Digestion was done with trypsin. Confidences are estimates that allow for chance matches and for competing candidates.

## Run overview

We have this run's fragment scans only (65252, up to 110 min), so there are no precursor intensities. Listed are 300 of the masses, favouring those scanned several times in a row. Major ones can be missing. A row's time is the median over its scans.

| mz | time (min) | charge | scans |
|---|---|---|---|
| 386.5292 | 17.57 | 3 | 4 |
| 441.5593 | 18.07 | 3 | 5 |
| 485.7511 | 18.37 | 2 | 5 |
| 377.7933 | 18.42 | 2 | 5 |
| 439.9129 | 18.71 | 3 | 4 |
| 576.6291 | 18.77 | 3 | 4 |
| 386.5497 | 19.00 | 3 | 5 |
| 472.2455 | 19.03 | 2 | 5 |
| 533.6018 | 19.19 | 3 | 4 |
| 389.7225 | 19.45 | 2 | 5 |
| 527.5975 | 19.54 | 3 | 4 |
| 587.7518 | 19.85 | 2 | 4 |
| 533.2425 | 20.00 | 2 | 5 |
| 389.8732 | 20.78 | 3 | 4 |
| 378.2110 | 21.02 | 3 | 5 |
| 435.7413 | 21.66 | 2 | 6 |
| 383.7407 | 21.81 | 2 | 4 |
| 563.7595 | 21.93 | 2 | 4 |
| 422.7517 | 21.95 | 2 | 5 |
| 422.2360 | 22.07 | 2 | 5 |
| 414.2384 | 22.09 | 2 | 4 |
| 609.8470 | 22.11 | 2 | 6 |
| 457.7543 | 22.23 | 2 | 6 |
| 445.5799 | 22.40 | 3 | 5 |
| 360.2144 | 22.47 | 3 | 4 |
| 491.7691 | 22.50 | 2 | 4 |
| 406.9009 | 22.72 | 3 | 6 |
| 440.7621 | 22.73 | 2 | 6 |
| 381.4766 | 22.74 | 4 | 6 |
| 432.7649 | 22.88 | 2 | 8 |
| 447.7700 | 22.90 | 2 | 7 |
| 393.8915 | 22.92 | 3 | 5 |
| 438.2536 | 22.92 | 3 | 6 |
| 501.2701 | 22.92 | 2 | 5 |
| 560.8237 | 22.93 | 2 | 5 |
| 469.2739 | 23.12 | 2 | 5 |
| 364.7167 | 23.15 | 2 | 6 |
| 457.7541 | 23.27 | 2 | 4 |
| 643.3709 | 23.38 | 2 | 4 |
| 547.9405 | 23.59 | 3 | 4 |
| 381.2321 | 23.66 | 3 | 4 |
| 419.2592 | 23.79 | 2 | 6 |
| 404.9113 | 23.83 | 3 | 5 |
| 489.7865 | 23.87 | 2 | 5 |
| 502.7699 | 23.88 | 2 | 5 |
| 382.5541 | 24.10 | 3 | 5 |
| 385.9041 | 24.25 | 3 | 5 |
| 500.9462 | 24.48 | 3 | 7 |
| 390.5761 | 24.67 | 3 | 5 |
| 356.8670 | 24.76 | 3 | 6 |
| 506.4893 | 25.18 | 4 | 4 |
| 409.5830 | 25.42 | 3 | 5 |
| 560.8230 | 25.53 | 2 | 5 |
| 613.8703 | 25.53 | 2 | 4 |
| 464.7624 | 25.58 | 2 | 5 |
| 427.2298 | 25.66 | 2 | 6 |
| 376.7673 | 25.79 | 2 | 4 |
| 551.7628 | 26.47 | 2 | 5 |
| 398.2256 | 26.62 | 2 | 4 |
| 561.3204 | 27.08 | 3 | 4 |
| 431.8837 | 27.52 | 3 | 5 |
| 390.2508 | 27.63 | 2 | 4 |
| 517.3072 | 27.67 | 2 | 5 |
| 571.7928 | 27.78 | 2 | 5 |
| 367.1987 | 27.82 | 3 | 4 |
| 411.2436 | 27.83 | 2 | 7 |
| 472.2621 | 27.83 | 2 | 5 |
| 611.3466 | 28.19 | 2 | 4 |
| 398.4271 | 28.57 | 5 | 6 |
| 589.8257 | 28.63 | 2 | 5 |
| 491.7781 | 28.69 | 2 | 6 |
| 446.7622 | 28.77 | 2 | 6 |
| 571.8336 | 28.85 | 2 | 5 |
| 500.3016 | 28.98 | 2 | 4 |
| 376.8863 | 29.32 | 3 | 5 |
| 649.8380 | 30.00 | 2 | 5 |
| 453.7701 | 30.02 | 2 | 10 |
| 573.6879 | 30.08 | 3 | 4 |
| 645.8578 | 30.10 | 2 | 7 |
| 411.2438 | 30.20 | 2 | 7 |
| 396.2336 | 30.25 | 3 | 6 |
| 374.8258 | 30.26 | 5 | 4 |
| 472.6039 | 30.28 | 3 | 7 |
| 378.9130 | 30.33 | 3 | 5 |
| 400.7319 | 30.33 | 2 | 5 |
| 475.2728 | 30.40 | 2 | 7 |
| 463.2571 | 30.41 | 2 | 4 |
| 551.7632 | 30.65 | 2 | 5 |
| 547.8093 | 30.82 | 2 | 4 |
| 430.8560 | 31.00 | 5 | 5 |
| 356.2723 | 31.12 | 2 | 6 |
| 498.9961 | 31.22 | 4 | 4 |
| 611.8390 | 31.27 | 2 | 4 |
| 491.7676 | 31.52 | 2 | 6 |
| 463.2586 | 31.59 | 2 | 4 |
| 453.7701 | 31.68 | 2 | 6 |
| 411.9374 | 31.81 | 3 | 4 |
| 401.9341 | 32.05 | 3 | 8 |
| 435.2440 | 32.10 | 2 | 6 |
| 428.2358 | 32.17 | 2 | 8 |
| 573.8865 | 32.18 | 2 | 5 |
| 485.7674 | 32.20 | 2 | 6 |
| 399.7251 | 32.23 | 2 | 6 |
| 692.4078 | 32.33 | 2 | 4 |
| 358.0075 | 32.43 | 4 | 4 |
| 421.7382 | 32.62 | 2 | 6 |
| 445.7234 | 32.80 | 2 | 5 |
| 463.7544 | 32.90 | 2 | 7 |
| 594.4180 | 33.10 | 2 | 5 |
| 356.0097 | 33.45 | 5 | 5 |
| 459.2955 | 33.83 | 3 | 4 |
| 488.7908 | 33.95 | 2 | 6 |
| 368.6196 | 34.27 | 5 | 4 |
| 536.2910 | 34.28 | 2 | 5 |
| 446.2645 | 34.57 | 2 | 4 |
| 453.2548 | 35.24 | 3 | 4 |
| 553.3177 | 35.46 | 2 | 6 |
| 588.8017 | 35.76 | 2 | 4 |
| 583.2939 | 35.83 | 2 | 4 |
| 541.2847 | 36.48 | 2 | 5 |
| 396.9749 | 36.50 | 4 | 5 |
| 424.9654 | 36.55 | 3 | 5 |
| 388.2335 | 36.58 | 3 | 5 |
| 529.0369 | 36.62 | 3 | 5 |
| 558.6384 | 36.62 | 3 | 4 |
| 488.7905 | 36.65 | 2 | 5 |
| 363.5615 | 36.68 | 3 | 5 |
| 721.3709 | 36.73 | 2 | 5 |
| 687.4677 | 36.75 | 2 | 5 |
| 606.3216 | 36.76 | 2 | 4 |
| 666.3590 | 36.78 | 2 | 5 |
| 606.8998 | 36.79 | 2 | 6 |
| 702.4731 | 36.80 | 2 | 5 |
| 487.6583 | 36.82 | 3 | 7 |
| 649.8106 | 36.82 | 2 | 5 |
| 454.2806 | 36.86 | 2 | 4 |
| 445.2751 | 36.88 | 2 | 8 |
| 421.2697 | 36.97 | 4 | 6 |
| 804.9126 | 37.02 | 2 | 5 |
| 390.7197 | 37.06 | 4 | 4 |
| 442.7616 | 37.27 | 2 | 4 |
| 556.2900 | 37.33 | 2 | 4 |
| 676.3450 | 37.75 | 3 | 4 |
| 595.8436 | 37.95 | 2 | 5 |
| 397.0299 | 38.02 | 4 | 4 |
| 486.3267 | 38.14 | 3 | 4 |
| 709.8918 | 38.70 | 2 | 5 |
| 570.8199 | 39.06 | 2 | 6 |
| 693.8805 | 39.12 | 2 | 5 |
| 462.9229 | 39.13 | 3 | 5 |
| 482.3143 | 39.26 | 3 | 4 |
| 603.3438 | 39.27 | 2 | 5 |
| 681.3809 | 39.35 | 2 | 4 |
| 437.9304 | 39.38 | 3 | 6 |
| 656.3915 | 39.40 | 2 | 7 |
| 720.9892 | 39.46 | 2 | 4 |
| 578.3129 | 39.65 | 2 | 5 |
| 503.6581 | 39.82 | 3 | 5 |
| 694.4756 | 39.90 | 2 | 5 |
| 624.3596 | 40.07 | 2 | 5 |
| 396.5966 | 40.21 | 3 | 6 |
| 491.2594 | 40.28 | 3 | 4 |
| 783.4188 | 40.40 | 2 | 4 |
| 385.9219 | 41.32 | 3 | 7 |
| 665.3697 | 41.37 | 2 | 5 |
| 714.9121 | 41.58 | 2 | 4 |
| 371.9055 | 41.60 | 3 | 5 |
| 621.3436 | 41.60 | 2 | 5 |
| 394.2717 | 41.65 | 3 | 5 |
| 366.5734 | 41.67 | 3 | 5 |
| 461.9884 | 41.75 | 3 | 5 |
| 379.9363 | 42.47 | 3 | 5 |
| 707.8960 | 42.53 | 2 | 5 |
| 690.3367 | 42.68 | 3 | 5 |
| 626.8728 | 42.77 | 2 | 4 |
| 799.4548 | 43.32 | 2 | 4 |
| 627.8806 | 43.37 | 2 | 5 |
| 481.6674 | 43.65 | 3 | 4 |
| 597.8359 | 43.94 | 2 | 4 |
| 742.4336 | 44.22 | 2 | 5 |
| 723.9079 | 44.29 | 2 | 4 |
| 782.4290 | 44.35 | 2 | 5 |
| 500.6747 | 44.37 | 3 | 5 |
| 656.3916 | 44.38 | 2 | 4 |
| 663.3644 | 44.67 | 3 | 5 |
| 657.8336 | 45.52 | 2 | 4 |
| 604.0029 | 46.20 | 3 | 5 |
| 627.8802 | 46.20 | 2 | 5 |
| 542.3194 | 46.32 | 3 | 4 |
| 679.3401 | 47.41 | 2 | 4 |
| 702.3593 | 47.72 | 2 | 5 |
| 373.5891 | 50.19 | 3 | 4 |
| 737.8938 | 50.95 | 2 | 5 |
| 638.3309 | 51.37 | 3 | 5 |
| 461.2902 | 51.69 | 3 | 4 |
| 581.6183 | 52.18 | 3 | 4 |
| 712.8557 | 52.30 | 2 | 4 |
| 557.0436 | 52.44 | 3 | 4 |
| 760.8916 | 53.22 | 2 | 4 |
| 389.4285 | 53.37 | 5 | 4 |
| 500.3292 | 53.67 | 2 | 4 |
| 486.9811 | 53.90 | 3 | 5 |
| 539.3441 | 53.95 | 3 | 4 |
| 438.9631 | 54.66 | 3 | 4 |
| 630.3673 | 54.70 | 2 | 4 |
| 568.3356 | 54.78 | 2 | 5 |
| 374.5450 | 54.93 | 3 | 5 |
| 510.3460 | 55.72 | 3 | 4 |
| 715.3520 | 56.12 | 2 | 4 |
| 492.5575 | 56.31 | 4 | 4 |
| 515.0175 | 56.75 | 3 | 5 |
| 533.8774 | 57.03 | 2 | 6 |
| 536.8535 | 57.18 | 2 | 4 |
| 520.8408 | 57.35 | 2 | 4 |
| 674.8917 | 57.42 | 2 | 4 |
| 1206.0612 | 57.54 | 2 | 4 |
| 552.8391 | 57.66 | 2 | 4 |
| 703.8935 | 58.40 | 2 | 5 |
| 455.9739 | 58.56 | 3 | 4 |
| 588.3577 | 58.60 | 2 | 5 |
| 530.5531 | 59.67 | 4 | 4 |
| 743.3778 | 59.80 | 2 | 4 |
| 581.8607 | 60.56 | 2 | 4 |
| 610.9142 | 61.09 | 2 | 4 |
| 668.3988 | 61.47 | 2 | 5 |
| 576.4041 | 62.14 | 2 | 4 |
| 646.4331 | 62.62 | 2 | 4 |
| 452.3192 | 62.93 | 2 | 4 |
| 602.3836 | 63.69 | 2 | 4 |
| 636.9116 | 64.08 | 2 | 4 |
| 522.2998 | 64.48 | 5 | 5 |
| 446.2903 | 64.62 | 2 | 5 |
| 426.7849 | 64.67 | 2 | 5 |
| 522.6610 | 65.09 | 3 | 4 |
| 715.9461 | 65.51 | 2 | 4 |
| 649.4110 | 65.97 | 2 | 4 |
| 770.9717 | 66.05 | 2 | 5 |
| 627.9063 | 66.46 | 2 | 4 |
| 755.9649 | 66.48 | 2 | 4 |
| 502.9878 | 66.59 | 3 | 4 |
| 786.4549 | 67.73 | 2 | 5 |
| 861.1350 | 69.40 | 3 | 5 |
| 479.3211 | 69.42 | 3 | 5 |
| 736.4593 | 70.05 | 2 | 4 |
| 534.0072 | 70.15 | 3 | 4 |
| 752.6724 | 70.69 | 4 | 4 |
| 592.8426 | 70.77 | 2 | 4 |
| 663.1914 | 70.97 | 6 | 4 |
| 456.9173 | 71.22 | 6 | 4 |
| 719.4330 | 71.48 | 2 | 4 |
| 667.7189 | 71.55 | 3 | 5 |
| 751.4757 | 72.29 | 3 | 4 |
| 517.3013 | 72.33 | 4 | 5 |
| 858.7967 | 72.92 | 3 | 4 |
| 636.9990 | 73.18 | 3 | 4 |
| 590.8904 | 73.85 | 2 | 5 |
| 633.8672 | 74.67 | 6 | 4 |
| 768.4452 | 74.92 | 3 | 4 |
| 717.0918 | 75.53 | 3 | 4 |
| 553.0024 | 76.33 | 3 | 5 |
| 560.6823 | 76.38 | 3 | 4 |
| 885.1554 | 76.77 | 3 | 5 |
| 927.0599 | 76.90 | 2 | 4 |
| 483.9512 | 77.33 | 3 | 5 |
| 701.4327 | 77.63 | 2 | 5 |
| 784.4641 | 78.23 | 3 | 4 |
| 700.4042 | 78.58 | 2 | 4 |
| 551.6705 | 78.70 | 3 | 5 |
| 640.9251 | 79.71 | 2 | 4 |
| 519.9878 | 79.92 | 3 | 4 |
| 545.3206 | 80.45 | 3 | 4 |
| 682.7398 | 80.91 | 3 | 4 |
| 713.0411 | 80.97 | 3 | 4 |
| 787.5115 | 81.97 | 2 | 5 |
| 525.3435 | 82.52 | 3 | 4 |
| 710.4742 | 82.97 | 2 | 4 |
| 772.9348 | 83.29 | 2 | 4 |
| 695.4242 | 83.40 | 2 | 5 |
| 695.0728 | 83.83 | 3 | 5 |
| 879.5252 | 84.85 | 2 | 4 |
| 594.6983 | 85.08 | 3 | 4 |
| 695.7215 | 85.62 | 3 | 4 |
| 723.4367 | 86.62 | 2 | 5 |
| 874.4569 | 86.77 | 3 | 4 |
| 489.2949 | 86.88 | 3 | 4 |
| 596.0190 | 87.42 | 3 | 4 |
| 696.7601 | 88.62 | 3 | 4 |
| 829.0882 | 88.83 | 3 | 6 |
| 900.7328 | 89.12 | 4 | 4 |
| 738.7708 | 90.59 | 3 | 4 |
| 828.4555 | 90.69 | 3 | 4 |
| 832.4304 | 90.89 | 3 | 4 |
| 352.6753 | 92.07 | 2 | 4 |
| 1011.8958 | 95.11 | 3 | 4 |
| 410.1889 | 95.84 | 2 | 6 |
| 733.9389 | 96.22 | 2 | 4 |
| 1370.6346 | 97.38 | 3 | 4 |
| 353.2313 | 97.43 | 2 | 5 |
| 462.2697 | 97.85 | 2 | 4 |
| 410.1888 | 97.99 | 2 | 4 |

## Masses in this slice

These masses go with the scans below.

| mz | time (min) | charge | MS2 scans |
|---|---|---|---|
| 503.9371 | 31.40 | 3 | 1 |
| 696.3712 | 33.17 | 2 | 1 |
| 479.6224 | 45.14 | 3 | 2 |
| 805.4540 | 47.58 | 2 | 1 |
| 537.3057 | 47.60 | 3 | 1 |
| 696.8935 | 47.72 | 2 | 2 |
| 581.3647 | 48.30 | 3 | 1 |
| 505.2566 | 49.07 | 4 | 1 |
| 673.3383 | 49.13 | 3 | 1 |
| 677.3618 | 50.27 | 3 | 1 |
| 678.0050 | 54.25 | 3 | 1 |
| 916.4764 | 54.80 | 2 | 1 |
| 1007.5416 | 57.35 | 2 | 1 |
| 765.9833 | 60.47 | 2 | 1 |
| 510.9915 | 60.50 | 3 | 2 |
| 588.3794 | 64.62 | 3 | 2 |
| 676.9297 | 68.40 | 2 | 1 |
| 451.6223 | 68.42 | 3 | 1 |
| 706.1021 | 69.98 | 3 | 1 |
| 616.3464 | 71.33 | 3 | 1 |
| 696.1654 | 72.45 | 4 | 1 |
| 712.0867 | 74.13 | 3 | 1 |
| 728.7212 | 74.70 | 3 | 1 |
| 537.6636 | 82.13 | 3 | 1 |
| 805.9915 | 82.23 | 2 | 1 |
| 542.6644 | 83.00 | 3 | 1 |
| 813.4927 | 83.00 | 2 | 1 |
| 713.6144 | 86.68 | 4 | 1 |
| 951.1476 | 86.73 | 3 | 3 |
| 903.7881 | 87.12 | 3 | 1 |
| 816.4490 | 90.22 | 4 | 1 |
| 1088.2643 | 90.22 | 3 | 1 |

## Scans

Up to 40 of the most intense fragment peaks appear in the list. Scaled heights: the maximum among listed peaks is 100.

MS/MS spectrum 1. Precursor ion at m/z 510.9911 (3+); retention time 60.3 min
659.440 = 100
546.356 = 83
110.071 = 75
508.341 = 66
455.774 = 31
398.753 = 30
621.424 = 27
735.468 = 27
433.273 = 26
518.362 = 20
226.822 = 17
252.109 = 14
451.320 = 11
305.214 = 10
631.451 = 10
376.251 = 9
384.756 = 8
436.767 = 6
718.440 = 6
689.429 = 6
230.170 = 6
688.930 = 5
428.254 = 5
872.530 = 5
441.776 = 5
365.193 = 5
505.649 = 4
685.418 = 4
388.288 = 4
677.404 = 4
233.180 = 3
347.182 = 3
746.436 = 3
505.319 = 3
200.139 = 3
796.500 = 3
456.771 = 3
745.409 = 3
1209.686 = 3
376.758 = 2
Peaks accounted for:
y1 +K[TMTpro]: 451.320
y2 +G: 508.341
y3 +I: 621.424
y4 +N: 735.468
y5 +H: 872.530
y5^2: 436.767
b1 +[TMTpro]-A: 376.251
b2 +G: 433.273
b3 +L: 546.356
b4 +L: 659.440
b5 +H: 796.500
b5^2: 398.753
b6^2 +N: 455.774
y4-NH3: 718.440
y5-NH3^2: 428.254
a3: 518.362
precursor-NH3^3: 505.319
int(HN): 252.109
int(LHN): 365.193
Imm-H: 110.071
cleaved tag: 305.214
precursor-NH3^3 isotope: 505.649
Top hit: [TMTpro]-AGLLHNIGK[TMTpro] (99%)

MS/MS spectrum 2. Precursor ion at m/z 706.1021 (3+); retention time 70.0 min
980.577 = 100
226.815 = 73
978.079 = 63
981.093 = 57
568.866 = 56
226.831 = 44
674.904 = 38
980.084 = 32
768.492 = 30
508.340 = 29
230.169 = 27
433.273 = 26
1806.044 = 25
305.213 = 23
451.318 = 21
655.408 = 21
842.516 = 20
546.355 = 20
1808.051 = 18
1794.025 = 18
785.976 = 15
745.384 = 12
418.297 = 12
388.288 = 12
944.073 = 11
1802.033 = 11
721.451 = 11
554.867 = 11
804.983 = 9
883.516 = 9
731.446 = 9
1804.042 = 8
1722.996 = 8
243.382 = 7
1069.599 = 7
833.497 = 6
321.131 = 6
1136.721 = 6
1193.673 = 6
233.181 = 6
Peaks accounted for:
y1 +K[TMTpro]: 451.318
y2 +G: 508.340
y3 +F: 655.408
y4 +L: 768.492
y5 +D: 883.516
y6 +P: 980.577
y9^2 +SAK[TMTpro]: 785.976
y10^2 +L: 842.516
b1 +[TMTpro]-Q: 433.273
b2 +L: 546.355
b5 +SAK[TMTpro]: 1136.721
b5^2: 568.866
b7^2 +PD: 674.904
b8^2 +L: 731.446
b9^2 +F: 804.983
b10^2 +G: 833.497
cleaved tag: 305.213
Top hit: [TMTpro]-QLSAK[TMTpro]PDLFGK[TMTpro] (99%)

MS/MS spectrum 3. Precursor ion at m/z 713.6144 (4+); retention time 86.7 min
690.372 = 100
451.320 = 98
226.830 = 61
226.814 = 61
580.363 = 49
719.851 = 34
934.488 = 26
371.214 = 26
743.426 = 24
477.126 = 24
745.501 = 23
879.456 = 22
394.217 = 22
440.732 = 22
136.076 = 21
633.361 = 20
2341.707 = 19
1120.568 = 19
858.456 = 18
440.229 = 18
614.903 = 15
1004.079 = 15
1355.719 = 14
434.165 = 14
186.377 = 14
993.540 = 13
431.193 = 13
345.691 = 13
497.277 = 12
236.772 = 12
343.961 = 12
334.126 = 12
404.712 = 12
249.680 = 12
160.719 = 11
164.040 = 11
Peaks accounted for:
y1 +K[TMTpro]: 451.320
y2 +E: 580.363
y3 +Y: 743.426
y4 +D: 858.456
b3 +[TMTpro]-VND: 633.361
b4 +G: 690.372
b6 +PF: 934.488
b8 +AD: 1120.568
int(PFAD): 431.193
int(DFNG): 434.165
Imm-Y: 136.076
Top hit: [TMTpro]-VNDGPFADFNGVVEEVDYEK[TMTpro] (90%)

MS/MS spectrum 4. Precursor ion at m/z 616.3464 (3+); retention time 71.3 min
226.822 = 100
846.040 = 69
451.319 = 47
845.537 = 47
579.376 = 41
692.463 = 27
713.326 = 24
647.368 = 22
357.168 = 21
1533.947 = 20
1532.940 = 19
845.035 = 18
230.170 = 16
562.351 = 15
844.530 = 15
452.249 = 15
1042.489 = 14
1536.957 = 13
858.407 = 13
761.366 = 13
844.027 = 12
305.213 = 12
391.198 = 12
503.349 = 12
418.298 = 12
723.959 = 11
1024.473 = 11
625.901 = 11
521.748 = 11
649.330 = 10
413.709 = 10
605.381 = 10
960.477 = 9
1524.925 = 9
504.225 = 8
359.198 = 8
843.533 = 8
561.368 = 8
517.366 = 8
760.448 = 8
Peaks accounted for:
y1 +K[TMTpro]: 451.319
y2 +Q: 579.376
y3 +L: 692.463
b1 +[TMTpro]-M[Oxidation]: 452.249
b3 +M[Oxidation]N: 713.326
b6 +LDT: 1042.489
y2-H2O: 561.368
y2-NH3: 562.351
b3-CH4SO: 649.330
b6-H2O: 1024.473
cleaved tag: 305.213
Top hit: [TMTpro]-M[Oxidation]M[Oxidation]NLDTLLQK[TMTpro] (99%)

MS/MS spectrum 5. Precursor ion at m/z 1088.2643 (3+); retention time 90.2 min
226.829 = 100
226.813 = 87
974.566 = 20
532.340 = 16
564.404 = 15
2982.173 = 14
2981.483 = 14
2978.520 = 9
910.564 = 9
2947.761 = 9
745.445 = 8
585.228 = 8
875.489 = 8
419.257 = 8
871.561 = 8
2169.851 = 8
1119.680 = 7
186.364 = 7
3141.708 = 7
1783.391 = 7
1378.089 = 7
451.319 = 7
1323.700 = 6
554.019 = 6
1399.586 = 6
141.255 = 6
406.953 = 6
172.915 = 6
Peaks accounted for:
y1 +K[TMTpro]: 451.319
y2 +I: 564.404
y5 +GHI: 871.561
y7 +FT: 1119.680
b1 +[TMTpro]-N: 419.257
b2 +L: 532.340
b5 +PM[Oxidation]V: 875.489
b6 +V: 974.566
b6-CH4SO: 910.564
int(PGWED): 585.228
Top hit: [TMTpro]-NLPM[Oxidation]VVPGWEDSTLGNIFTGHIIK[TMTpro] (90%)

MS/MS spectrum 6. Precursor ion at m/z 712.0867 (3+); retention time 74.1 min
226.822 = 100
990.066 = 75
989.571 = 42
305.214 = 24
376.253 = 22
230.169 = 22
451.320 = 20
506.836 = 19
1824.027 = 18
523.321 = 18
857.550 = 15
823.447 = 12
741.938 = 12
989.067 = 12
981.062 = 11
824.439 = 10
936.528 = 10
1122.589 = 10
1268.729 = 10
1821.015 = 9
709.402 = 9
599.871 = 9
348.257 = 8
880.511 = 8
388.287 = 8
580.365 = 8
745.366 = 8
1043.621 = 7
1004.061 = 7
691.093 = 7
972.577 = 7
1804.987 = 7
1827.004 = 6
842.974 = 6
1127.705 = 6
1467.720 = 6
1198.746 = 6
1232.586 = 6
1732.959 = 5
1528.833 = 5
Peaks accounted for:
y1 +K[TMTpro]: 451.320
y2 +E: 580.365
y3^2 +K[TMTpro]: 506.836
y4 +D: 1127.705
y5 +A: 1198.746
y5^2: 599.871
b1 +[TMTpro]-A: 376.253
b2 +F: 523.321
b3 +W: 709.402
b4 +N: 823.447
b5 +I: 936.528
b7 +AD: 1122.589
a1: 348.257
cleaved tag: 305.214
Top hit: [TMTpro]-AFWNIADK[TMTpro]EK[TMTpro] (99%)

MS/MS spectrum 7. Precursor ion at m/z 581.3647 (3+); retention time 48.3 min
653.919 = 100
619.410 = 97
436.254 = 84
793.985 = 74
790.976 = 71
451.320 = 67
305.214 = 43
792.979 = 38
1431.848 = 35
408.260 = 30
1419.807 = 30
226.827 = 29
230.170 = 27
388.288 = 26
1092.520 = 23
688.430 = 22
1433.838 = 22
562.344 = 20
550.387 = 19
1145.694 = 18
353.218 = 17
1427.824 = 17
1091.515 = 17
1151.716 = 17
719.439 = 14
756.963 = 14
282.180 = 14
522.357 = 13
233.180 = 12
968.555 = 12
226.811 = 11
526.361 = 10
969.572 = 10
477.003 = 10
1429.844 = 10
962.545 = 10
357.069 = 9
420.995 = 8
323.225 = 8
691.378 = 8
Peaks accounted for:
y1 +K[TMTpro]: 451.320
y2 +A: 522.357
y3 +P: 619.410
y4^2 +K[TMTpro]: 526.361
y7^2 +PSA: 653.919
b1 +[TMTpro]-M: 436.254
b4 +PSA: 691.378
b5^2 +K[TMTpro]: 562.344
a1: 408.260
int(PSAK[TMTpro]): 688.430
cleaved tag: 305.214
Top hit: [TMTpro]-MPSAK[TMTpro]PAK[TMTpro] (99%)

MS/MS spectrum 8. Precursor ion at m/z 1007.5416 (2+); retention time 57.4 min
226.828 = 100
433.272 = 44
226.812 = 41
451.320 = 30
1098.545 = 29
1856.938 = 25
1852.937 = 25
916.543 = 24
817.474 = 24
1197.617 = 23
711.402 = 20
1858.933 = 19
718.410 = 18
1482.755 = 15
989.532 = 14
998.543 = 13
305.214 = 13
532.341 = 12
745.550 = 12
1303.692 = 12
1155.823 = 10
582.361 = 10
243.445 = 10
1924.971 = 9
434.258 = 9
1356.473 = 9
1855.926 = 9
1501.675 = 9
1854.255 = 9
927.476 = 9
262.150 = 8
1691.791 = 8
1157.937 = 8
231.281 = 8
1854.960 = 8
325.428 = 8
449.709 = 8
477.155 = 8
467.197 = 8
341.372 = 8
Peaks accounted for:
y1 +K[TMTpro]: 451.320
y2 +M: 582.361
y3 +E: 711.402
y5 +TD: 927.476
y7 +GN: 1098.545
y8 +V: 1197.617
y11 +GEV: 1482.755
b1 +[TMTpro]-Q: 433.272
b2 +V: 532.341
b4 +GE: 718.410
b5 +V: 817.474
b6 +V: 916.543
b10: 1303.692
precursor-H2O^2: 998.543
cleaved tag: 305.214
Top hit: [TMTpro]-QVGEVVGNTDEMK[TMTpro] (99%)

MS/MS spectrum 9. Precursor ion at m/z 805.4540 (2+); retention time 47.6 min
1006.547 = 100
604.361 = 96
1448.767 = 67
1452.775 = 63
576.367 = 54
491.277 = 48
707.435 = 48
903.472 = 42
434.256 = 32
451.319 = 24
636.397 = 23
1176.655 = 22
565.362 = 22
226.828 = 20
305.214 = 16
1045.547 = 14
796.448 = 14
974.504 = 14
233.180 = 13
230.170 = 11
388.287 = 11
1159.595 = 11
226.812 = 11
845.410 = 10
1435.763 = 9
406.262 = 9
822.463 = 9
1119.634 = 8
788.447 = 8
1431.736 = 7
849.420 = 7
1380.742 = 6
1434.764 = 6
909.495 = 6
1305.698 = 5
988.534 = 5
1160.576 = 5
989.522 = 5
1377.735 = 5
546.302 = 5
Peaks accounted for:
y1 +K[TMTpro]: 451.319
y2 +N: 565.362
y3 +A: 636.397
y4 +A: 707.435
y5 +D: 822.463
y6 +S: 909.495
y7 +P: 1006.547
y8 +L: 1119.634
y9 +G: 1176.655
b1 +[TMTpro]-E: 434.256
b2 +G: 491.277
b3 +L: 604.361
b5 +PS: 788.447
b6 +D: 903.472
b7 +A: 974.504
b8 +A: 1045.547
b9 +N: 1159.595
y7-H2O: 988.534
y7-NH3: 989.522
a1: 406.262
a3: 576.367
precursor-H2O^2: 796.448
cleaved tag: 305.214
Top hit: [TMTpro]-EGLPSDAANK[TMTpro] (99%)

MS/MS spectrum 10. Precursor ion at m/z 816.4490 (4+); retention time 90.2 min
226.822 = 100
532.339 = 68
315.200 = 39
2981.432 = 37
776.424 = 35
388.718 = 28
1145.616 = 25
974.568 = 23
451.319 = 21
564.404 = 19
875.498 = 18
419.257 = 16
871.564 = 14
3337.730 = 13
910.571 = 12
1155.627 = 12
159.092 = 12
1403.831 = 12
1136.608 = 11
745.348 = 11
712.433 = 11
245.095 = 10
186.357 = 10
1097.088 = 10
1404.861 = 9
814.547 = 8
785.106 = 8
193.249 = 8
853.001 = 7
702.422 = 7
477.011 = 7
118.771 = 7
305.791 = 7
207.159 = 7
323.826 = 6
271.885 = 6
The same neutral mass as scan 5, at another charge and at about the same time. Recurring here: scan 5's b1, b2, b5, b6, y1, y2 and y5.
Peaks accounted for:
y1 +K[TMTpro]: 451.319
y2 +I: 564.404
y4 +HI: 814.547
y5 +G: 871.564
y10: 1403.831
y10^2: 702.422
y13^2 +STL: 853.001
b1 +[TMTpro]-N: 419.257
b2 +L: 532.339
b4 +PM[Oxidation]: 776.424
b5 +V: 875.498
b6 +V: 974.568
y18-NH3^2: 1136.608
b4-CH4SO: 712.433
b6-CH4SO: 910.571
int(PM[Oxidation]): 245.095
Imm-W: 159.092
Top hit: [TMTpro]-NLPM[Oxidation]VVPGWEDSTLGNIFTGHIIK[TMTpro] (90%)

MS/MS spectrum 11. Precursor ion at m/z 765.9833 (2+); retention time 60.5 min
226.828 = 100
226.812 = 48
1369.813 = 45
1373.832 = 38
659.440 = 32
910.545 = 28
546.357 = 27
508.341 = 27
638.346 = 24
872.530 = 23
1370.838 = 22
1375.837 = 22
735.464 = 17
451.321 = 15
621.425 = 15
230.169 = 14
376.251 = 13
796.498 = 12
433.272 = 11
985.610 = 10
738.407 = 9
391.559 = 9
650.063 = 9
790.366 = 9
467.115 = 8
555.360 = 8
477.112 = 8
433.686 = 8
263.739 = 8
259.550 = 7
The same neutral mass as scan 1, in a different charge state and at about the same time. Shared peaks include scan 1's b3, b4, b5, y1, y2, y3, y4 and y5.
Peaks accounted for:
y1 +K[TMTpro]: 451.321
y2 +G: 508.341
y3 +I: 621.425
y4 +N: 735.464
y5 +H: 872.530
y6 +L: 985.610
b1 +[TMTpro]-A: 376.251
b2 +G: 433.272
b3 +L: 546.357
b4 +L: 659.440
b5 +H: 796.498
b6 +N: 910.545
Top hit: [TMTpro]-AGLLHNIGK[TMTpro] (99%)

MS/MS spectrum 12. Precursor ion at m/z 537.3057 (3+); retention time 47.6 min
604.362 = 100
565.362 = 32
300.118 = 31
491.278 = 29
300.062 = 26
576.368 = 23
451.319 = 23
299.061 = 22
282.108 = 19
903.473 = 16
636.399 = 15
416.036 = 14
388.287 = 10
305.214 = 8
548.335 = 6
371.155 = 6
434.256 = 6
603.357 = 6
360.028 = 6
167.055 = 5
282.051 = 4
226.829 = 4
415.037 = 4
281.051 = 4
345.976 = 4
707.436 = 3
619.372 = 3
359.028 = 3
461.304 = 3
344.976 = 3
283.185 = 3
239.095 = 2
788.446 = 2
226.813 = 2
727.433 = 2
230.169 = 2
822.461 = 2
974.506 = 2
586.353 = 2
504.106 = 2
The same neutral mass as scan 9, at another charge and at about the same time. Shared peaks include that scan's b5, b6, b7, y1, y2, y3, y4 and y5.
Peaks accounted for:
y1 +K[TMTpro]: 451.319
y2 +N: 565.362
y2^2: 283.185
y3 +A: 636.399
y4 +A: 707.436
y5 +D: 822.461
b1 +[TMTpro]-E: 434.256
b2 +G: 491.278
b3 +L: 604.362
b5 +PS: 788.446
b6 +D: 903.473
b7 +A: 974.506
y2-NH3: 548.335
y3-NH3: 619.372
b3-H2O: 586.353
a3: 576.368
int(PSD-H2O): 282.108
int(PSD): 300.118
int(PSDA): 371.155
cleaved tag: 305.214
Top hit: [TMTpro]-EGLPSDAANK[TMTpro] (99%)

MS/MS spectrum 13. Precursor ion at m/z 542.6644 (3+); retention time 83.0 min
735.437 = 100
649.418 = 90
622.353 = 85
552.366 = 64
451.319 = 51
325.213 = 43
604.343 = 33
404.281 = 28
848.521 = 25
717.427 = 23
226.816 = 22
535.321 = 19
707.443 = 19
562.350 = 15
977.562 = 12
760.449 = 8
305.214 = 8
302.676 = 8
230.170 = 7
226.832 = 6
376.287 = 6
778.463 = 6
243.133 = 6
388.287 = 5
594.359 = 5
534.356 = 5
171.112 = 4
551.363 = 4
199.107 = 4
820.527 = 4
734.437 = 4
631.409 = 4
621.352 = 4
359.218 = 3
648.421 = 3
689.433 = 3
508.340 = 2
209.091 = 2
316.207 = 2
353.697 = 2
Peaks accounted for:
y1 +K[TMTpro]: 451.319
y2 +T: 552.366
y3 +P: 649.418
y3^2: 325.213
y4 +E: 778.463
b1 +[TMTpro]-V: 404.281
b2 +M: 535.321
b3 +S: 622.353
b4 +L: 735.437
b5 +L: 848.521
b6 +E: 977.562
y2-H2O: 534.356
y3-H2O: 631.409
y3-H2O^2: 316.207
y4-H2O: 760.449
b3-H2O: 604.343
b4-H2O: 717.427
a1: 376.287
a3: 594.359
a4: 707.443
a5: 820.527
int(PT-CO): 171.112
int(PT): 199.107
int(LE): 243.133
cleaved tag: 305.214
Top hit: [TMTpro]-VMSLLEPTK[TMTpro] (99%)

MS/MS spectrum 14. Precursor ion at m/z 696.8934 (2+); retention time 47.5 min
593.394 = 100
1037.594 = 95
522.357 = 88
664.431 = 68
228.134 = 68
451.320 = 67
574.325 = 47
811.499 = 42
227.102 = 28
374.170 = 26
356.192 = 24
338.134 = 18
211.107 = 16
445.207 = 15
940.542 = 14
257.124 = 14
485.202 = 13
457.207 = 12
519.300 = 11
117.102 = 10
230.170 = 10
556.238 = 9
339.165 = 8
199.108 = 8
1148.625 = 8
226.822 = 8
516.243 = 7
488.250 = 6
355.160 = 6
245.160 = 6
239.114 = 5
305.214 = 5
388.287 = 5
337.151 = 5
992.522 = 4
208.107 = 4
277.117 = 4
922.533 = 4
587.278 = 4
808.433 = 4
Peaks accounted for:
y1 +K[TMTpro]: 451.320
y2 +A: 522.357
y3 +A: 593.394
y4 +A: 664.431
y5 +F: 811.499
y6 +E: 940.542
y7 +P: 1037.594
y7^2: 519.300
b2 +VQ: 228.134
b3 +Q: 356.192
y6-H2O: 922.533
y8-NH3: 1148.625
y8-H2O^2: 574.325
b2-NH3: 211.107
b3-NH3: 339.165
int(PE-CO): 199.108
int(PE): 227.102
int(QQ): 257.124
int(EF): 277.117
int(QPE-H2O): 337.151
int(QPE): 355.160
int(PEF): 374.170
int(PEFA): 445.207
int(PEFAA): 516.243
int(PEFAAA): 587.278
cleaved tag: 305.214
Top hit: VQQPEFAAAK[TMTpro] (99%)

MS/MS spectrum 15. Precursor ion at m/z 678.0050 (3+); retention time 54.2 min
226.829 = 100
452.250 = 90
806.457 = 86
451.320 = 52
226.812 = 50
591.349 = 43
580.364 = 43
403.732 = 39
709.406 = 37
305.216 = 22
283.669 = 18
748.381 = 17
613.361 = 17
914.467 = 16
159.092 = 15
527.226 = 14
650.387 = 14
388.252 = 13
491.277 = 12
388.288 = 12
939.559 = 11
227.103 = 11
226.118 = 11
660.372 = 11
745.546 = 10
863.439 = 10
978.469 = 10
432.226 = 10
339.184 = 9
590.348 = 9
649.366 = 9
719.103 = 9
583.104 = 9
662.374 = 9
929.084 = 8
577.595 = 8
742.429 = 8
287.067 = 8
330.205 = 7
Peaks accounted for:
y1 +K[TMTpro]: 451.320
y2 +E: 580.364
y3 +E: 709.406
y4 +P: 806.457
y4^2: 403.732
b1 +[TMTpro]-M[Oxidation]: 452.250
b4 +PQW: 863.439
b5 +D: 978.469
b3-CH4SO: 613.361
b5-CH4SO: 914.467
a3: 649.366
int(PQ): 226.118
int(PE): 227.103
int(PQWD): 527.226
Imm-W: 159.092
cleaved tag: 305.216
Top hit: [TMTpro]-M[Oxidation]PQWDM[Oxidation]TPEEK[TMTpro] (99%)

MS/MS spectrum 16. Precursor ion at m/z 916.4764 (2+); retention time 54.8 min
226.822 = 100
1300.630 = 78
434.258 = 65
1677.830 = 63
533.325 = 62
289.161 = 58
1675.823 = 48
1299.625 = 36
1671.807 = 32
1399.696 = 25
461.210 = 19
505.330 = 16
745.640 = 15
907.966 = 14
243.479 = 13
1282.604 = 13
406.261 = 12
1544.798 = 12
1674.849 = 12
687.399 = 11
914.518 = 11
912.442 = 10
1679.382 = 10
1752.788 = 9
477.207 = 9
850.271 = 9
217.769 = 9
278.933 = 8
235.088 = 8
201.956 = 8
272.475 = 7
Peaks accounted for:
y2 +NR: 289.161
y4 +GD: 461.210
y12: 1299.625
b1 +[TMTpro]-E: 434.258
b2 +V: 533.325
b4 +PG: 687.399
b6 +VQ: 914.518
y12-NH3: 1282.604
a1: 406.261
a2: 505.330
precursor-NH3^2: 907.966
Top hit: [TMTpro]-EVPGVQLTNEGDNR (90%)

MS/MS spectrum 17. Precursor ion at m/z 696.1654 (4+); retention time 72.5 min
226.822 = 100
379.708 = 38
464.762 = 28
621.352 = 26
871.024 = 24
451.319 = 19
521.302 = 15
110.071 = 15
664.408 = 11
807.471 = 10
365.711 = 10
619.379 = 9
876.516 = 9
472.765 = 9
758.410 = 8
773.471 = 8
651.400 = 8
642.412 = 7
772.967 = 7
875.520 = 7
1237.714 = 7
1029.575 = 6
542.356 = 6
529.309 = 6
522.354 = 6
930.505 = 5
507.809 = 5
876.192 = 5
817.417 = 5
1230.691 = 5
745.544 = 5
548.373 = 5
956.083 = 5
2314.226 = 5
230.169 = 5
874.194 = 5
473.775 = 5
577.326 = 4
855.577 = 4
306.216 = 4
Peaks accounted for:
y1 +K[TMTpro]: 451.319
y2 +A: 522.354
y3 +E: 651.400
y4^2 +K[TMTpro]: 542.356
y6^2 +TV: 642.412
y8^2 +FN: 772.967
y10^2 +PV: 871.024
y12^2 +GL: 956.083
y17^3: 807.471
b4: 621.352
b5 +H: 758.410
b5^2: 379.708
b7^2 +IG: 464.762
b8^2 +L: 521.302
b10 +PV: 1237.714
Imm-H: 110.071
y8^2 isotope: 773.471
Top hit: [TMTpro]-GGTTHIGLPVFNTVK[TMTpro]EAK[TMTpro] (99%)

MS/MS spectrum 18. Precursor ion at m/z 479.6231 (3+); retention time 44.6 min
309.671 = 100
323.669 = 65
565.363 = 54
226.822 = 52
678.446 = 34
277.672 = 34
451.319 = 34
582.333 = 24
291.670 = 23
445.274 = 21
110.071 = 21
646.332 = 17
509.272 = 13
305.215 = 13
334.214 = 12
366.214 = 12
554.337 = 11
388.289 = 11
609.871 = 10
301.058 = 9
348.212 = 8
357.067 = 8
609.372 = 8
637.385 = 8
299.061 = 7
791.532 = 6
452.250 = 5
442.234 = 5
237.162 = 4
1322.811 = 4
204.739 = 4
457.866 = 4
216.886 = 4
Peaks accounted for:
y1 +K[TMTpro]: 451.319
y2 +N: 565.363
y3 +L: 678.446
y4 +L: 791.532
b1 +[TMTpro]-M[Oxidation]: 452.250
b2 +G: 509.272
b3 +H: 646.332
b3^2: 323.669
b2-CH4SO: 445.274
b3-CH4SO: 582.333
Imm-H: 110.071
cleaved tag: 305.215
Top hit: [TMTpro]-M[Oxidation]GHLLNK[TMTpro] (99%)

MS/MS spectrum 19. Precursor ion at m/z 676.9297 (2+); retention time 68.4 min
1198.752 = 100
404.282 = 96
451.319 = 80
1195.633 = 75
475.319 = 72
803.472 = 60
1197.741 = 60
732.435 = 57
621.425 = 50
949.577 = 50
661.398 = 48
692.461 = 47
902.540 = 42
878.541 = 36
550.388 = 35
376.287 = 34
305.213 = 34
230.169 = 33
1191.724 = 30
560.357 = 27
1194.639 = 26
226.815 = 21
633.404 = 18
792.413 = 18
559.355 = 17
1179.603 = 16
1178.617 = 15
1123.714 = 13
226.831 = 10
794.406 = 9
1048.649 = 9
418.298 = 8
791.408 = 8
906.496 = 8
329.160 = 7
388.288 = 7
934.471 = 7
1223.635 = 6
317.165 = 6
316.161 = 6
Peaks accounted for:
y1 +K[TMTpro]: 451.319
y2 +V: 550.388
y3 +A: 621.425
y4 +A: 692.461
y5 +W: 878.541
y6 +A: 949.577
b1 +[TMTpro]-V: 404.282
b2 +A: 475.319
b3 +W: 661.398
b4 +A: 732.435
b5 +A: 803.472
b6 +V: 902.540
a1: 376.287
a3: 633.404
int(AWA): 329.160
cleaved tag: 305.213
Top hit: [TMTpro]-VAWAAVK[TMTpro] (99%)

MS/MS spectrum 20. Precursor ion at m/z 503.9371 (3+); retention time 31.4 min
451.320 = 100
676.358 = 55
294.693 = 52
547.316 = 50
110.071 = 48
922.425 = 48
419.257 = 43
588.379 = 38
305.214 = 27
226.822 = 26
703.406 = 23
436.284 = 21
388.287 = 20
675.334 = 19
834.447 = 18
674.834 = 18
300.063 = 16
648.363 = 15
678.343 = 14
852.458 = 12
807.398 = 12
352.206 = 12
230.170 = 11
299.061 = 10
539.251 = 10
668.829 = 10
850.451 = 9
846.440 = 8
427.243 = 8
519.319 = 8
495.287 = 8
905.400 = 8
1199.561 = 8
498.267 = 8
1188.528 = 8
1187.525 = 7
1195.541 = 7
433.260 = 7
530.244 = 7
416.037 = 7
Peaks accounted for:
y1 +K[TMTpro]: 451.320
y2 +H: 588.379
y2^2: 294.693
y3 +D: 703.406
y3^2: 352.206
y4 +M: 834.447
b1 +[TMTpro]-N: 419.257
b2 +Q: 547.316
b3 +E: 676.358
b4 +M: 807.398
b5 +D: 922.425
b6^2 +H: 530.244
b5-NH3: 905.400
a2: 519.319
a3: 648.363
precursor-NH3^3: 498.267
Imm-H: 110.071
cleaved tag: 305.214
Top hit: [TMTpro]-NQEMDHK[TMTpro] (99%)

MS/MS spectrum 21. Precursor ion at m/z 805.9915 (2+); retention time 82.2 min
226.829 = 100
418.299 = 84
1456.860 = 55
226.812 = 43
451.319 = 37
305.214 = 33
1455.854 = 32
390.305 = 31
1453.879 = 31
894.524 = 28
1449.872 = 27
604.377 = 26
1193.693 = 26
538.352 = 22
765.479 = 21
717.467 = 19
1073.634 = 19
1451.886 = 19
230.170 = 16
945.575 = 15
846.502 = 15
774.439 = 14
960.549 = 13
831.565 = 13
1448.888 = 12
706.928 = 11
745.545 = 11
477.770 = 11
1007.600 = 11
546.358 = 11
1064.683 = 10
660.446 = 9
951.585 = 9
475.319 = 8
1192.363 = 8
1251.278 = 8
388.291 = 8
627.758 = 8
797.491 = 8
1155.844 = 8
Peaks accounted for:
y1 +K[TMTpro]: 451.319
y2 +S: 538.352
y4 +NL: 765.479
y5 +E: 894.524
y6 +I: 1007.600
y7 +W: 1193.693
b1 +[TMTpro]-I: 418.299
b2 +W: 604.377
b3 +I: 717.467
b4 +E: 846.502
b5 +N: 960.549
b6 +L: 1073.634
a1: 390.305
cleaved tag: 305.214
Top hit: [TMTpro]-IWIENLSK[TMTpro] (99%)

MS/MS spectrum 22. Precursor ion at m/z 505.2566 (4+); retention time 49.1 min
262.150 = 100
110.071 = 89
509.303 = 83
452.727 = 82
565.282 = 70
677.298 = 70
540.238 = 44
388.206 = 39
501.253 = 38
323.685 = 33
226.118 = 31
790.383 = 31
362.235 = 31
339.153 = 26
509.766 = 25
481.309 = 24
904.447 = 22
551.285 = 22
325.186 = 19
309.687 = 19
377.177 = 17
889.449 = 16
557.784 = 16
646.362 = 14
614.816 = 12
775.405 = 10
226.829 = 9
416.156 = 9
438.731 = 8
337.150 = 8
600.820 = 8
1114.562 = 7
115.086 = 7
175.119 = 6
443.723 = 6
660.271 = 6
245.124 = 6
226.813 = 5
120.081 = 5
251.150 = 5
Peaks accounted for:
y1 +R: 175.119
y2 +S: 262.150
y3 +D: 377.177
y4 +Y: 540.238
y5 +H: 677.298
y5^2: 339.153
y6 +L: 790.383
y7 +V: 889.449
y9 +PQ: 1114.562
y9^2: 557.784
b1 +[TMTpro]-G: 362.235
b2 +F: 509.303
b3 +H: 646.362
b3^2: 323.685
b4 +E: 775.405
b4^2: 388.206
b5 +E: 904.447
b5^2: 452.727
b6^2 +P: 501.253
b7^2 +Q: 565.282
b8^2 +V: 614.816
y2-NH3: 245.124
y5-NH3: 660.271
b5-H2O^2: 443.723
a2: 481.309
int(PQ): 226.118
int(LH): 251.150
int(PQV): 325.186
int(HYD): 416.156
Imm-H: 110.071
Imm-F: 120.081
Top hit: [TMTpro]-GFHEEPQVLHYDSR (99%)

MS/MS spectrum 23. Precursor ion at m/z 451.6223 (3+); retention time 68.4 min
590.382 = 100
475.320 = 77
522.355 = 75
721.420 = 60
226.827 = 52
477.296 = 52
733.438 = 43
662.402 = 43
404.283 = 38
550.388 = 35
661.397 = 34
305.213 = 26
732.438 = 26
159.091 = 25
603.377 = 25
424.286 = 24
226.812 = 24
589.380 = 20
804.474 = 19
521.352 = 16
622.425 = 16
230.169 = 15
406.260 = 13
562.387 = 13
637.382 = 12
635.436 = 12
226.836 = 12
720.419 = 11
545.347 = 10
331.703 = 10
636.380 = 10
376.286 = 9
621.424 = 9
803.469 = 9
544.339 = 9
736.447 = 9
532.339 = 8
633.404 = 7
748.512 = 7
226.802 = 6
Same neutral mass as scan 19, at another charge and at about the same time. The peaks in common include that scan's b1, b2, b3, b4, b5, y2 and y3.
Peaks accounted for:
y2 +VK[TMTpro]: 550.388
y3 +A: 621.424
b1 +[TMTpro]-V: 404.283
b2 +A: 475.320
b3 +W: 661.397
b4 +A: 732.438
b5 +A: 803.469
a1: 376.286
a3: 633.404
Imm-W: 159.091
cleaved tag: 305.213
Top hit: [TMTpro]-VAWAAVK[TMTpro] (95%)

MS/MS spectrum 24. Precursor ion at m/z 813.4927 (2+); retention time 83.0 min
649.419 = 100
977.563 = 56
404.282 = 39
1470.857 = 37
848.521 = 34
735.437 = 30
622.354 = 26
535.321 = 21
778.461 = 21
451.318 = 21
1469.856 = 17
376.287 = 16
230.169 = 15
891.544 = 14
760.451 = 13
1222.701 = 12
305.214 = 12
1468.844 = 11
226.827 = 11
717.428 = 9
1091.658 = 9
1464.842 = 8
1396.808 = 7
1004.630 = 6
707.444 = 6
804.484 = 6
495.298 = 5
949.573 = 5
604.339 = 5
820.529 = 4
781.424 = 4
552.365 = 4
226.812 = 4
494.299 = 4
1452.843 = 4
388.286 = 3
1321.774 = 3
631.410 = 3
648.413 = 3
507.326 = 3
The same neutral mass as scan 13, in a different charge state and at about the same time. The peaks in common include that scan's b3, b4, b5, b6, y1, y2, y3 and y4.
Peaks accounted for:
y1 +K[TMTpro]: 451.318
y2 +T: 552.365
y3 +P: 649.419
y4 +E: 778.461
y5 +L: 891.544
y6 +L: 1004.630
y7 +S: 1091.658
y8 +M: 1222.701
b1 +[TMTpro]-V: 404.282
b2 +M: 535.321
b3 +S: 622.354
b4 +L: 735.437
b5 +L: 848.521
b6 +E: 977.563
y3-H2O: 631.410
y4-H2O: 760.451
b3-H2O: 604.339
b4-H2O: 717.428
a1: 376.287
a2: 507.326
a4: 707.444
a5: 820.529
a6: 949.573
precursor-H2O^2: 804.484
cleaved tag: 305.214
Top hit: [TMTpro]-VMSLLEPTK[TMTpro] (99%)

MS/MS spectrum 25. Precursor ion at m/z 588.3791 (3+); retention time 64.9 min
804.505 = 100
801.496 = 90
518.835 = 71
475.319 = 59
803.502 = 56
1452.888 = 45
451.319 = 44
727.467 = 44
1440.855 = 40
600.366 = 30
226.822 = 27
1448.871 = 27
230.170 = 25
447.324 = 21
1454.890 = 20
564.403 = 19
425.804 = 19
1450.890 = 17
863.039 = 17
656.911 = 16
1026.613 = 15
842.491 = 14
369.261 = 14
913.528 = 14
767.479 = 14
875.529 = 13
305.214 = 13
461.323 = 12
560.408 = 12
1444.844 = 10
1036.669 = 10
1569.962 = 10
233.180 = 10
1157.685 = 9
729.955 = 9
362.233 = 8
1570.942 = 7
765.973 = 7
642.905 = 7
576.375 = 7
Peaks accounted for:
y1 +K[TMTpro]: 451.319
y2 +I: 564.403
y3 +Y: 727.467
y4 +D: 842.491
y5 +A: 913.528
y6 +L: 1026.613
b1^2 +[TMTpro]-K[TMTpro]: 369.261
b2^2 +L: 425.804
b3^2 +A: 461.323
b4 +D: 1036.669
b4^2: 518.835
b5^2 +Y: 600.366
b6^2 +I: 656.911
cleaved tag: 305.214
Top hit: [TMTpro]-K[TMTpro]LADYIK[TMTpro] (99%)

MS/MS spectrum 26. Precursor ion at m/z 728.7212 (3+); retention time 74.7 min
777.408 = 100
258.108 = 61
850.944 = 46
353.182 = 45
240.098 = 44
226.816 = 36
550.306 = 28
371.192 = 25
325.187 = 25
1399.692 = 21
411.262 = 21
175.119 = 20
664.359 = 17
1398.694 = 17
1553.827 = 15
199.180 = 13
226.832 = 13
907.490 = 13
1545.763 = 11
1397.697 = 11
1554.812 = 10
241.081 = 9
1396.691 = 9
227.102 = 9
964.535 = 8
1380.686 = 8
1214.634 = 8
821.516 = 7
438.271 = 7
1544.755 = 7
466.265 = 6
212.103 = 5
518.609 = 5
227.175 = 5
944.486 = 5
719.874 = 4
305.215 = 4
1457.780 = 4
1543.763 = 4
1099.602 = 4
Peaks accounted for:
y1 +R: 175.119
y4 +K[TMTpro]VD: 821.516
y4^2: 411.262
y6 +YD: 1099.602
y6^2: 550.306
y7 +D: 1214.634
y8^2 +I: 664.359
y10^2 +PE: 777.408
y11^2 +F: 850.944
y12^2 +I: 907.490
b2 +EQ: 258.108
b3 +I: 371.192
y9-H2O^2: 719.874
b2-H2O: 240.098
b2-NH3: 241.081
b3-H2O: 353.182
b4-H2O: 466.265
int(II-CO): 199.180
int(PE): 227.102
int(II): 227.175
cleaved tag: 305.215
Top hit: EQIIFPEIDYDK[TMTpro]VDR (99%)

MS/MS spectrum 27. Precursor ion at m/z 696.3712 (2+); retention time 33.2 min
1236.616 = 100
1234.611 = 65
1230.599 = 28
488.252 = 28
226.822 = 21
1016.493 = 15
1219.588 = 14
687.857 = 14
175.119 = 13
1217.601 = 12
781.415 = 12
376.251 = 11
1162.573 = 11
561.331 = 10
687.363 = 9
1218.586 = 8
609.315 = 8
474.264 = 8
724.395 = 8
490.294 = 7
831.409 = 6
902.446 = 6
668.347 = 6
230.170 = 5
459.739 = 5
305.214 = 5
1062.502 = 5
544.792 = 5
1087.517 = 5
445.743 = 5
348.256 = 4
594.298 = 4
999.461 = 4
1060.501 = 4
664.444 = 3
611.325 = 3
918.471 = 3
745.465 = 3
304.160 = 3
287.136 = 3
Peaks accounted for:
y1 +R: 175.119
y2 +E: 304.160
y4 +GI: 474.264
y5 +H: 611.325
y6 +G: 668.347
y7 +Y: 831.409
y8 +A: 902.446
y9 +N: 1016.493
b1 +[TMTpro]-A: 376.251
b2 +N: 490.294
b3 +A: 561.331
b4 +Y: 724.395
b5 +G: 781.415
b6 +H: 918.471
b6^2: 459.739
b7^2 +G: 488.252
b8^2 +I: 544.792
b9^2 +E: 609.315
y2-NH3: 287.136
y5-NH3: 594.298
y9-NH3: 999.461
a1: 348.256
precursor-H2O^2: 687.363
precursor-NH3^2: 687.857
cleaved tag: 305.214
Top hit: [TMTpro]-ANAYGHGIER (99%)

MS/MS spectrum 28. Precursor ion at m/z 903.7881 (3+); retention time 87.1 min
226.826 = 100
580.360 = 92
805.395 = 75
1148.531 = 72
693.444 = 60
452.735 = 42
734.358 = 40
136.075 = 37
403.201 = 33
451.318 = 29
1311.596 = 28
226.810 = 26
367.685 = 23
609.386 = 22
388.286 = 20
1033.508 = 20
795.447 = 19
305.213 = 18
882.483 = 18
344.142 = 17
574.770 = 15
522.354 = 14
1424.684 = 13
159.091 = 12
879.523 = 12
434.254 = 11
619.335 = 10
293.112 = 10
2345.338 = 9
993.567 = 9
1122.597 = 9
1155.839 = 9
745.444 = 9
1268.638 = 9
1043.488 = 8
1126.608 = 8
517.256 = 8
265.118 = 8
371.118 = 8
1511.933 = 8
Peaks accounted for:
y2 +K[TMTpro]E: 580.360
y3 +I: 693.444
y4 +W: 879.523
y5 +N: 993.567
y6 +E: 1122.597
b1 +[TMTpro]-E: 434.254
b3 +GQ: 619.335
b4 +D: 734.358
b5 +A: 805.395
b7 +VE: 1033.508
b8 +D: 1148.531
b9 +Y: 1311.596
b10 +I: 1424.684
y7-NH3: 1268.638
int(YE-CO): 265.118
int(YE): 293.112
int(VED): 344.142
Imm-Y: 136.075
Imm-W: 159.091
cleaved tag: 305.213
Top hit: [TMTpro]-EGQDAVEDYIYENWIK[TMTpro]E (99%)

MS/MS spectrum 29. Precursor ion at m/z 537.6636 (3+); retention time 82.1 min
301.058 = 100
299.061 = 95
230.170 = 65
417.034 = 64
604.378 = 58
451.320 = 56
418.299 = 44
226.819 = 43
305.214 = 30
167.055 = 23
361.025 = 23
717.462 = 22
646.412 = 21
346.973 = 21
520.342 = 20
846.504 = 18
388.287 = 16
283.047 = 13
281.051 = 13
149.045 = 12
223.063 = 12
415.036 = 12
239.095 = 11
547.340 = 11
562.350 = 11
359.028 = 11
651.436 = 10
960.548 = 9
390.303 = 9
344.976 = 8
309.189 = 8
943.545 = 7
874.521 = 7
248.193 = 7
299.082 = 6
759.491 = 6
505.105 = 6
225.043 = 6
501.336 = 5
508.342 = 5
Same neutral mass as scan 21, in a different charge state and at about the same time. Shared peaks include that scan's b1, b2, b3, b4, b5 and y1.
Peaks accounted for:
y1 +K[TMTpro]: 451.320
y3 +LS: 651.436
b1 +[TMTpro]-I: 418.299
b2 +W: 604.378
b3 +I: 717.462
b4 +E: 846.504
b5 +N: 960.548
y2-H2O: 520.342
a1: 390.303
cleaved tag: 305.214
Top hit: [TMTpro]-IWIENLSK[TMTpro] (99%)

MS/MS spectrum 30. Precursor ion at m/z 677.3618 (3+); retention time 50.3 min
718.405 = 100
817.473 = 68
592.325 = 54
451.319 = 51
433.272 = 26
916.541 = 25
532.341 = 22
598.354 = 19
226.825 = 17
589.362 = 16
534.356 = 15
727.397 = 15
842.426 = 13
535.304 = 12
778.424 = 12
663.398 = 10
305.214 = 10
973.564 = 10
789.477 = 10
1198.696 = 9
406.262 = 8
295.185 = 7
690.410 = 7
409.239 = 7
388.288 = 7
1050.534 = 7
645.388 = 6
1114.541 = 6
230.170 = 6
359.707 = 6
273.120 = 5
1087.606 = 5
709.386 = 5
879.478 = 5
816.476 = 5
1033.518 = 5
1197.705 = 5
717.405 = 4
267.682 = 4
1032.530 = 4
Against scan 8, this peptide measures about 15.99 Da heavier. Shared peaks include that scan's b1, b2, b4, b5, b6 and y1. Moved by the same mass: that scan's y2 to 598.354, y3 to 727.397, y7 to 1114.541.
Peaks accounted for:
y1 +K[TMTpro]: 451.319
y2 +M[Oxidation]: 598.354
y3 +E: 727.397
y4 +D: 842.426
y7 +GNT: 1114.541
b1 +[TMTpro]-Q: 433.272
b2 +V: 532.341
b3 +G: 589.362
b4 +E: 718.405
b5 +V: 817.473
b6 +V: 916.541
b7 +G: 973.564
b8 +N: 1087.606
y2-CH4SO: 534.356
y3-CH4SO: 663.398
y3-H2O: 709.386
y4-CH4SO: 778.424
y5-CH4SO: 879.478
y7-CH4SO: 1050.534
a4: 690.410
a5: 789.477
int(GNT): 273.120
cleaved tag: 305.214
Top hit: [TMTpro]-QVGEVVGNTDEM[Oxidation]K[TMTpro] (99%)

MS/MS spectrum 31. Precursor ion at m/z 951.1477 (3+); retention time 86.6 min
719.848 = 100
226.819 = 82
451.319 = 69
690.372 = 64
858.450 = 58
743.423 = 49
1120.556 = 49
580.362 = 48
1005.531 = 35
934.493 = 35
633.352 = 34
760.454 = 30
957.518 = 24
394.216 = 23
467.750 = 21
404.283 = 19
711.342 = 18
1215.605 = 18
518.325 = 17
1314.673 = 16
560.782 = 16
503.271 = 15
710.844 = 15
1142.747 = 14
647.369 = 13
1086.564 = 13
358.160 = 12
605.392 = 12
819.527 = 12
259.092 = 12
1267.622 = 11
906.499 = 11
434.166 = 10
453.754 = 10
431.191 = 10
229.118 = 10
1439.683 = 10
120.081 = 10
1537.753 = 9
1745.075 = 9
The same neutral mass as scan 3, at another charge and at about the same time. Shared peaks include that scan's b3, b4, b6, b8, y1, y2, y3 and y4.
Peaks accounted for:
y1 +K[TMTpro]: 451.319
y2 +E: 580.362
y3 +Y: 743.423
y4 +D: 858.450
y5 +V: 957.518
y6 +E: 1086.564
y7 +E: 1215.605
y8 +V: 1314.673
b1 +[TMTpro]-V: 404.283
b2 +N: 518.325
b3 +D: 633.352
b4 +G: 690.372
b6 +PF: 934.493
b7 +A: 1005.531
b8 +D: 1120.556
b9 +F: 1267.622
b12 +NGV: 1537.753
a6: 906.499
int(VE): 229.118
int(EE): 259.092
int(VEE): 358.160
int(PFAD): 431.191
int(DFNG): 434.166
Imm-F: 120.081
Top hit: [TMTpro]-VNDGPFADFNGVVEEVDYEK[TMTpro] (99%)

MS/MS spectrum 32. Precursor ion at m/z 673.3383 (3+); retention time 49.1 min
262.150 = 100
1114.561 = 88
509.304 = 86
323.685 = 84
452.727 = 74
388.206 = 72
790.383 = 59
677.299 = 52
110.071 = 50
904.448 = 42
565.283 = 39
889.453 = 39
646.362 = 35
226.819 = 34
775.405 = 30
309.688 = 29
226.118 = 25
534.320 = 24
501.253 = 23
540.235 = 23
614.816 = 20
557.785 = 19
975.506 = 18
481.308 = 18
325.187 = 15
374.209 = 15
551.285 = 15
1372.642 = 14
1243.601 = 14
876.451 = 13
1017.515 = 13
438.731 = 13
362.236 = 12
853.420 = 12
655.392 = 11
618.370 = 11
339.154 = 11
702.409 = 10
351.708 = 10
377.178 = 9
Same neutral mass as scan 22, in a different charge state and at about the same time. Shared peaks include that scan's y3, y4, y5, y5^2, y6, y7, y9 and y9^2.
Peaks accounted for:
y2 +SR: 262.150
y3 +D: 377.178
y4 +Y: 540.235
y5 +H: 677.299
y5^2: 339.154
y6 +L: 790.383
y7 +V: 889.453
y8 +Q: 1017.515
y9 +P: 1114.561
y9^2: 557.785
y10 +E: 1243.601
y11 +E: 1372.642
b1 +[TMTpro]-G: 362.236
b2 +F: 509.304
b3 +H: 646.362
b3^2: 323.685
b4 +E: 775.405
b4^2: 388.206
b5 +E: 904.448
b5^2: 452.727
b6^2 +P: 501.253
b7^2 +Q: 565.283
b8^2 +V: 614.816
a2: 481.308
a3: 618.370
a5: 876.451
int(PQ): 226.118
int(PQV): 325.187
Imm-H: 110.071
Top hit: [TMTpro]-GFHEEPQVLHYDSR (99%)

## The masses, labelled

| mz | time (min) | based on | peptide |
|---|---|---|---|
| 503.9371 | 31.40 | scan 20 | [TMTpro]-NQEMDHK[TMTpro] |
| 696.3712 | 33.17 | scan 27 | [TMTpro]-ANAYGHGIER |
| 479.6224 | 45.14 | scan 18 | [TMTpro]-M[Oxidation]GHLLNK[TMTpro] |
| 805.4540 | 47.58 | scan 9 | [TMTpro]-EGLPSDAANK[TMTpro] |
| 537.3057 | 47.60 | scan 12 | [TMTpro]-EGLPSDAANK[TMTpro] |
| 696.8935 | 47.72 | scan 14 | VQQPEFAAAK[TMTpro] |
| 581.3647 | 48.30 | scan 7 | [TMTpro]-MPSAK[TMTpro]PAK[TMTpro] |
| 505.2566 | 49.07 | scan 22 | [TMTpro]-GFHEEPQVLHYDSR |
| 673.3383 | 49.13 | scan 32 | [TMTpro]-GFHEEPQVLHYDSR |
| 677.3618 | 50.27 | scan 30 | [TMTpro]-QVGEVVGNTDEM[Oxidation]K[TMTpro] |
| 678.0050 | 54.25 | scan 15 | [TMTpro]-M[Oxidation]PQWDM[Oxidation]TPEEK[TMTpro] |
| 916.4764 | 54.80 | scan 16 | [TMTpro]-EVPGVQLTNEGDNR |
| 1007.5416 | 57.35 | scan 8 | [TMTpro]-QVGEVVGNTDEMK[TMTpro] |
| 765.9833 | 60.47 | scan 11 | [TMTpro]-AGLLHNIGK[TMTpro] |
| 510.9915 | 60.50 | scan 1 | [TMTpro]-AGLLHNIGK[TMTpro] |
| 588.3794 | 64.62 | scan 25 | [TMTpro]-K[TMTpro]LADYIK[TMTpro] |
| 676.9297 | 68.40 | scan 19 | [TMTpro]-VAWAAVK[TMTpro] |
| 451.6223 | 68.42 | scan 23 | [TMTpro]-VAWAAVK[TMTpro] |
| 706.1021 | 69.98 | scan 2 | [TMTpro]-QLSAK[TMTpro]PDLFGK[TMTpro] |
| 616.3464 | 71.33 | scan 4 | [TMTpro]-M[Oxidation]M[Oxidation]NLDTLLQK[TMTpro] |
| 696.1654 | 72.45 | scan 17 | [TMTpro]-GGTTHIGLPVFNTVK[TMTpro]EAK[TMTpro] |
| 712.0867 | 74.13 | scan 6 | [TMTpro]-AFWNIADK[TMTpro]EK[TMTpro] |
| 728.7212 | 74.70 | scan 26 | EQIIFPEIDYDK[TMTpro]VDR |
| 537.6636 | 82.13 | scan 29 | [TMTpro]-IWIENLSK[TMTpro] |
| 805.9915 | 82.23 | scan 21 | [TMTpro]-IWIENLSK[TMTpro] |
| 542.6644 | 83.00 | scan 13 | [TMTpro]-VMSLLEPTK[TMTpro] |
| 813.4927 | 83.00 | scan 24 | [TMTpro]-VMSLLEPTK[TMTpro] |
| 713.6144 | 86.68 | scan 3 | [TMTpro]-VNDGPFADFNGVVEEVDYEK[TMTpro] |
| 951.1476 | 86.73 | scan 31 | [TMTpro]-VNDGPFADFNGVVEEVDYEK[TMTpro] |
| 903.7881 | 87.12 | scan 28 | [TMTpro]-EGQDAVEDYIYENWIK[TMTpro]E |
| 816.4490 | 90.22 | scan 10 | [TMTpro]-NLPM[Oxidation]VVPGWEDSTLGNIFTGHIIK[TMTpro] |
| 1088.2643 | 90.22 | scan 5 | [TMTpro]-NLPM[Oxidation]VVPGWEDSTLGNIFTGHIIK[TMTpro] |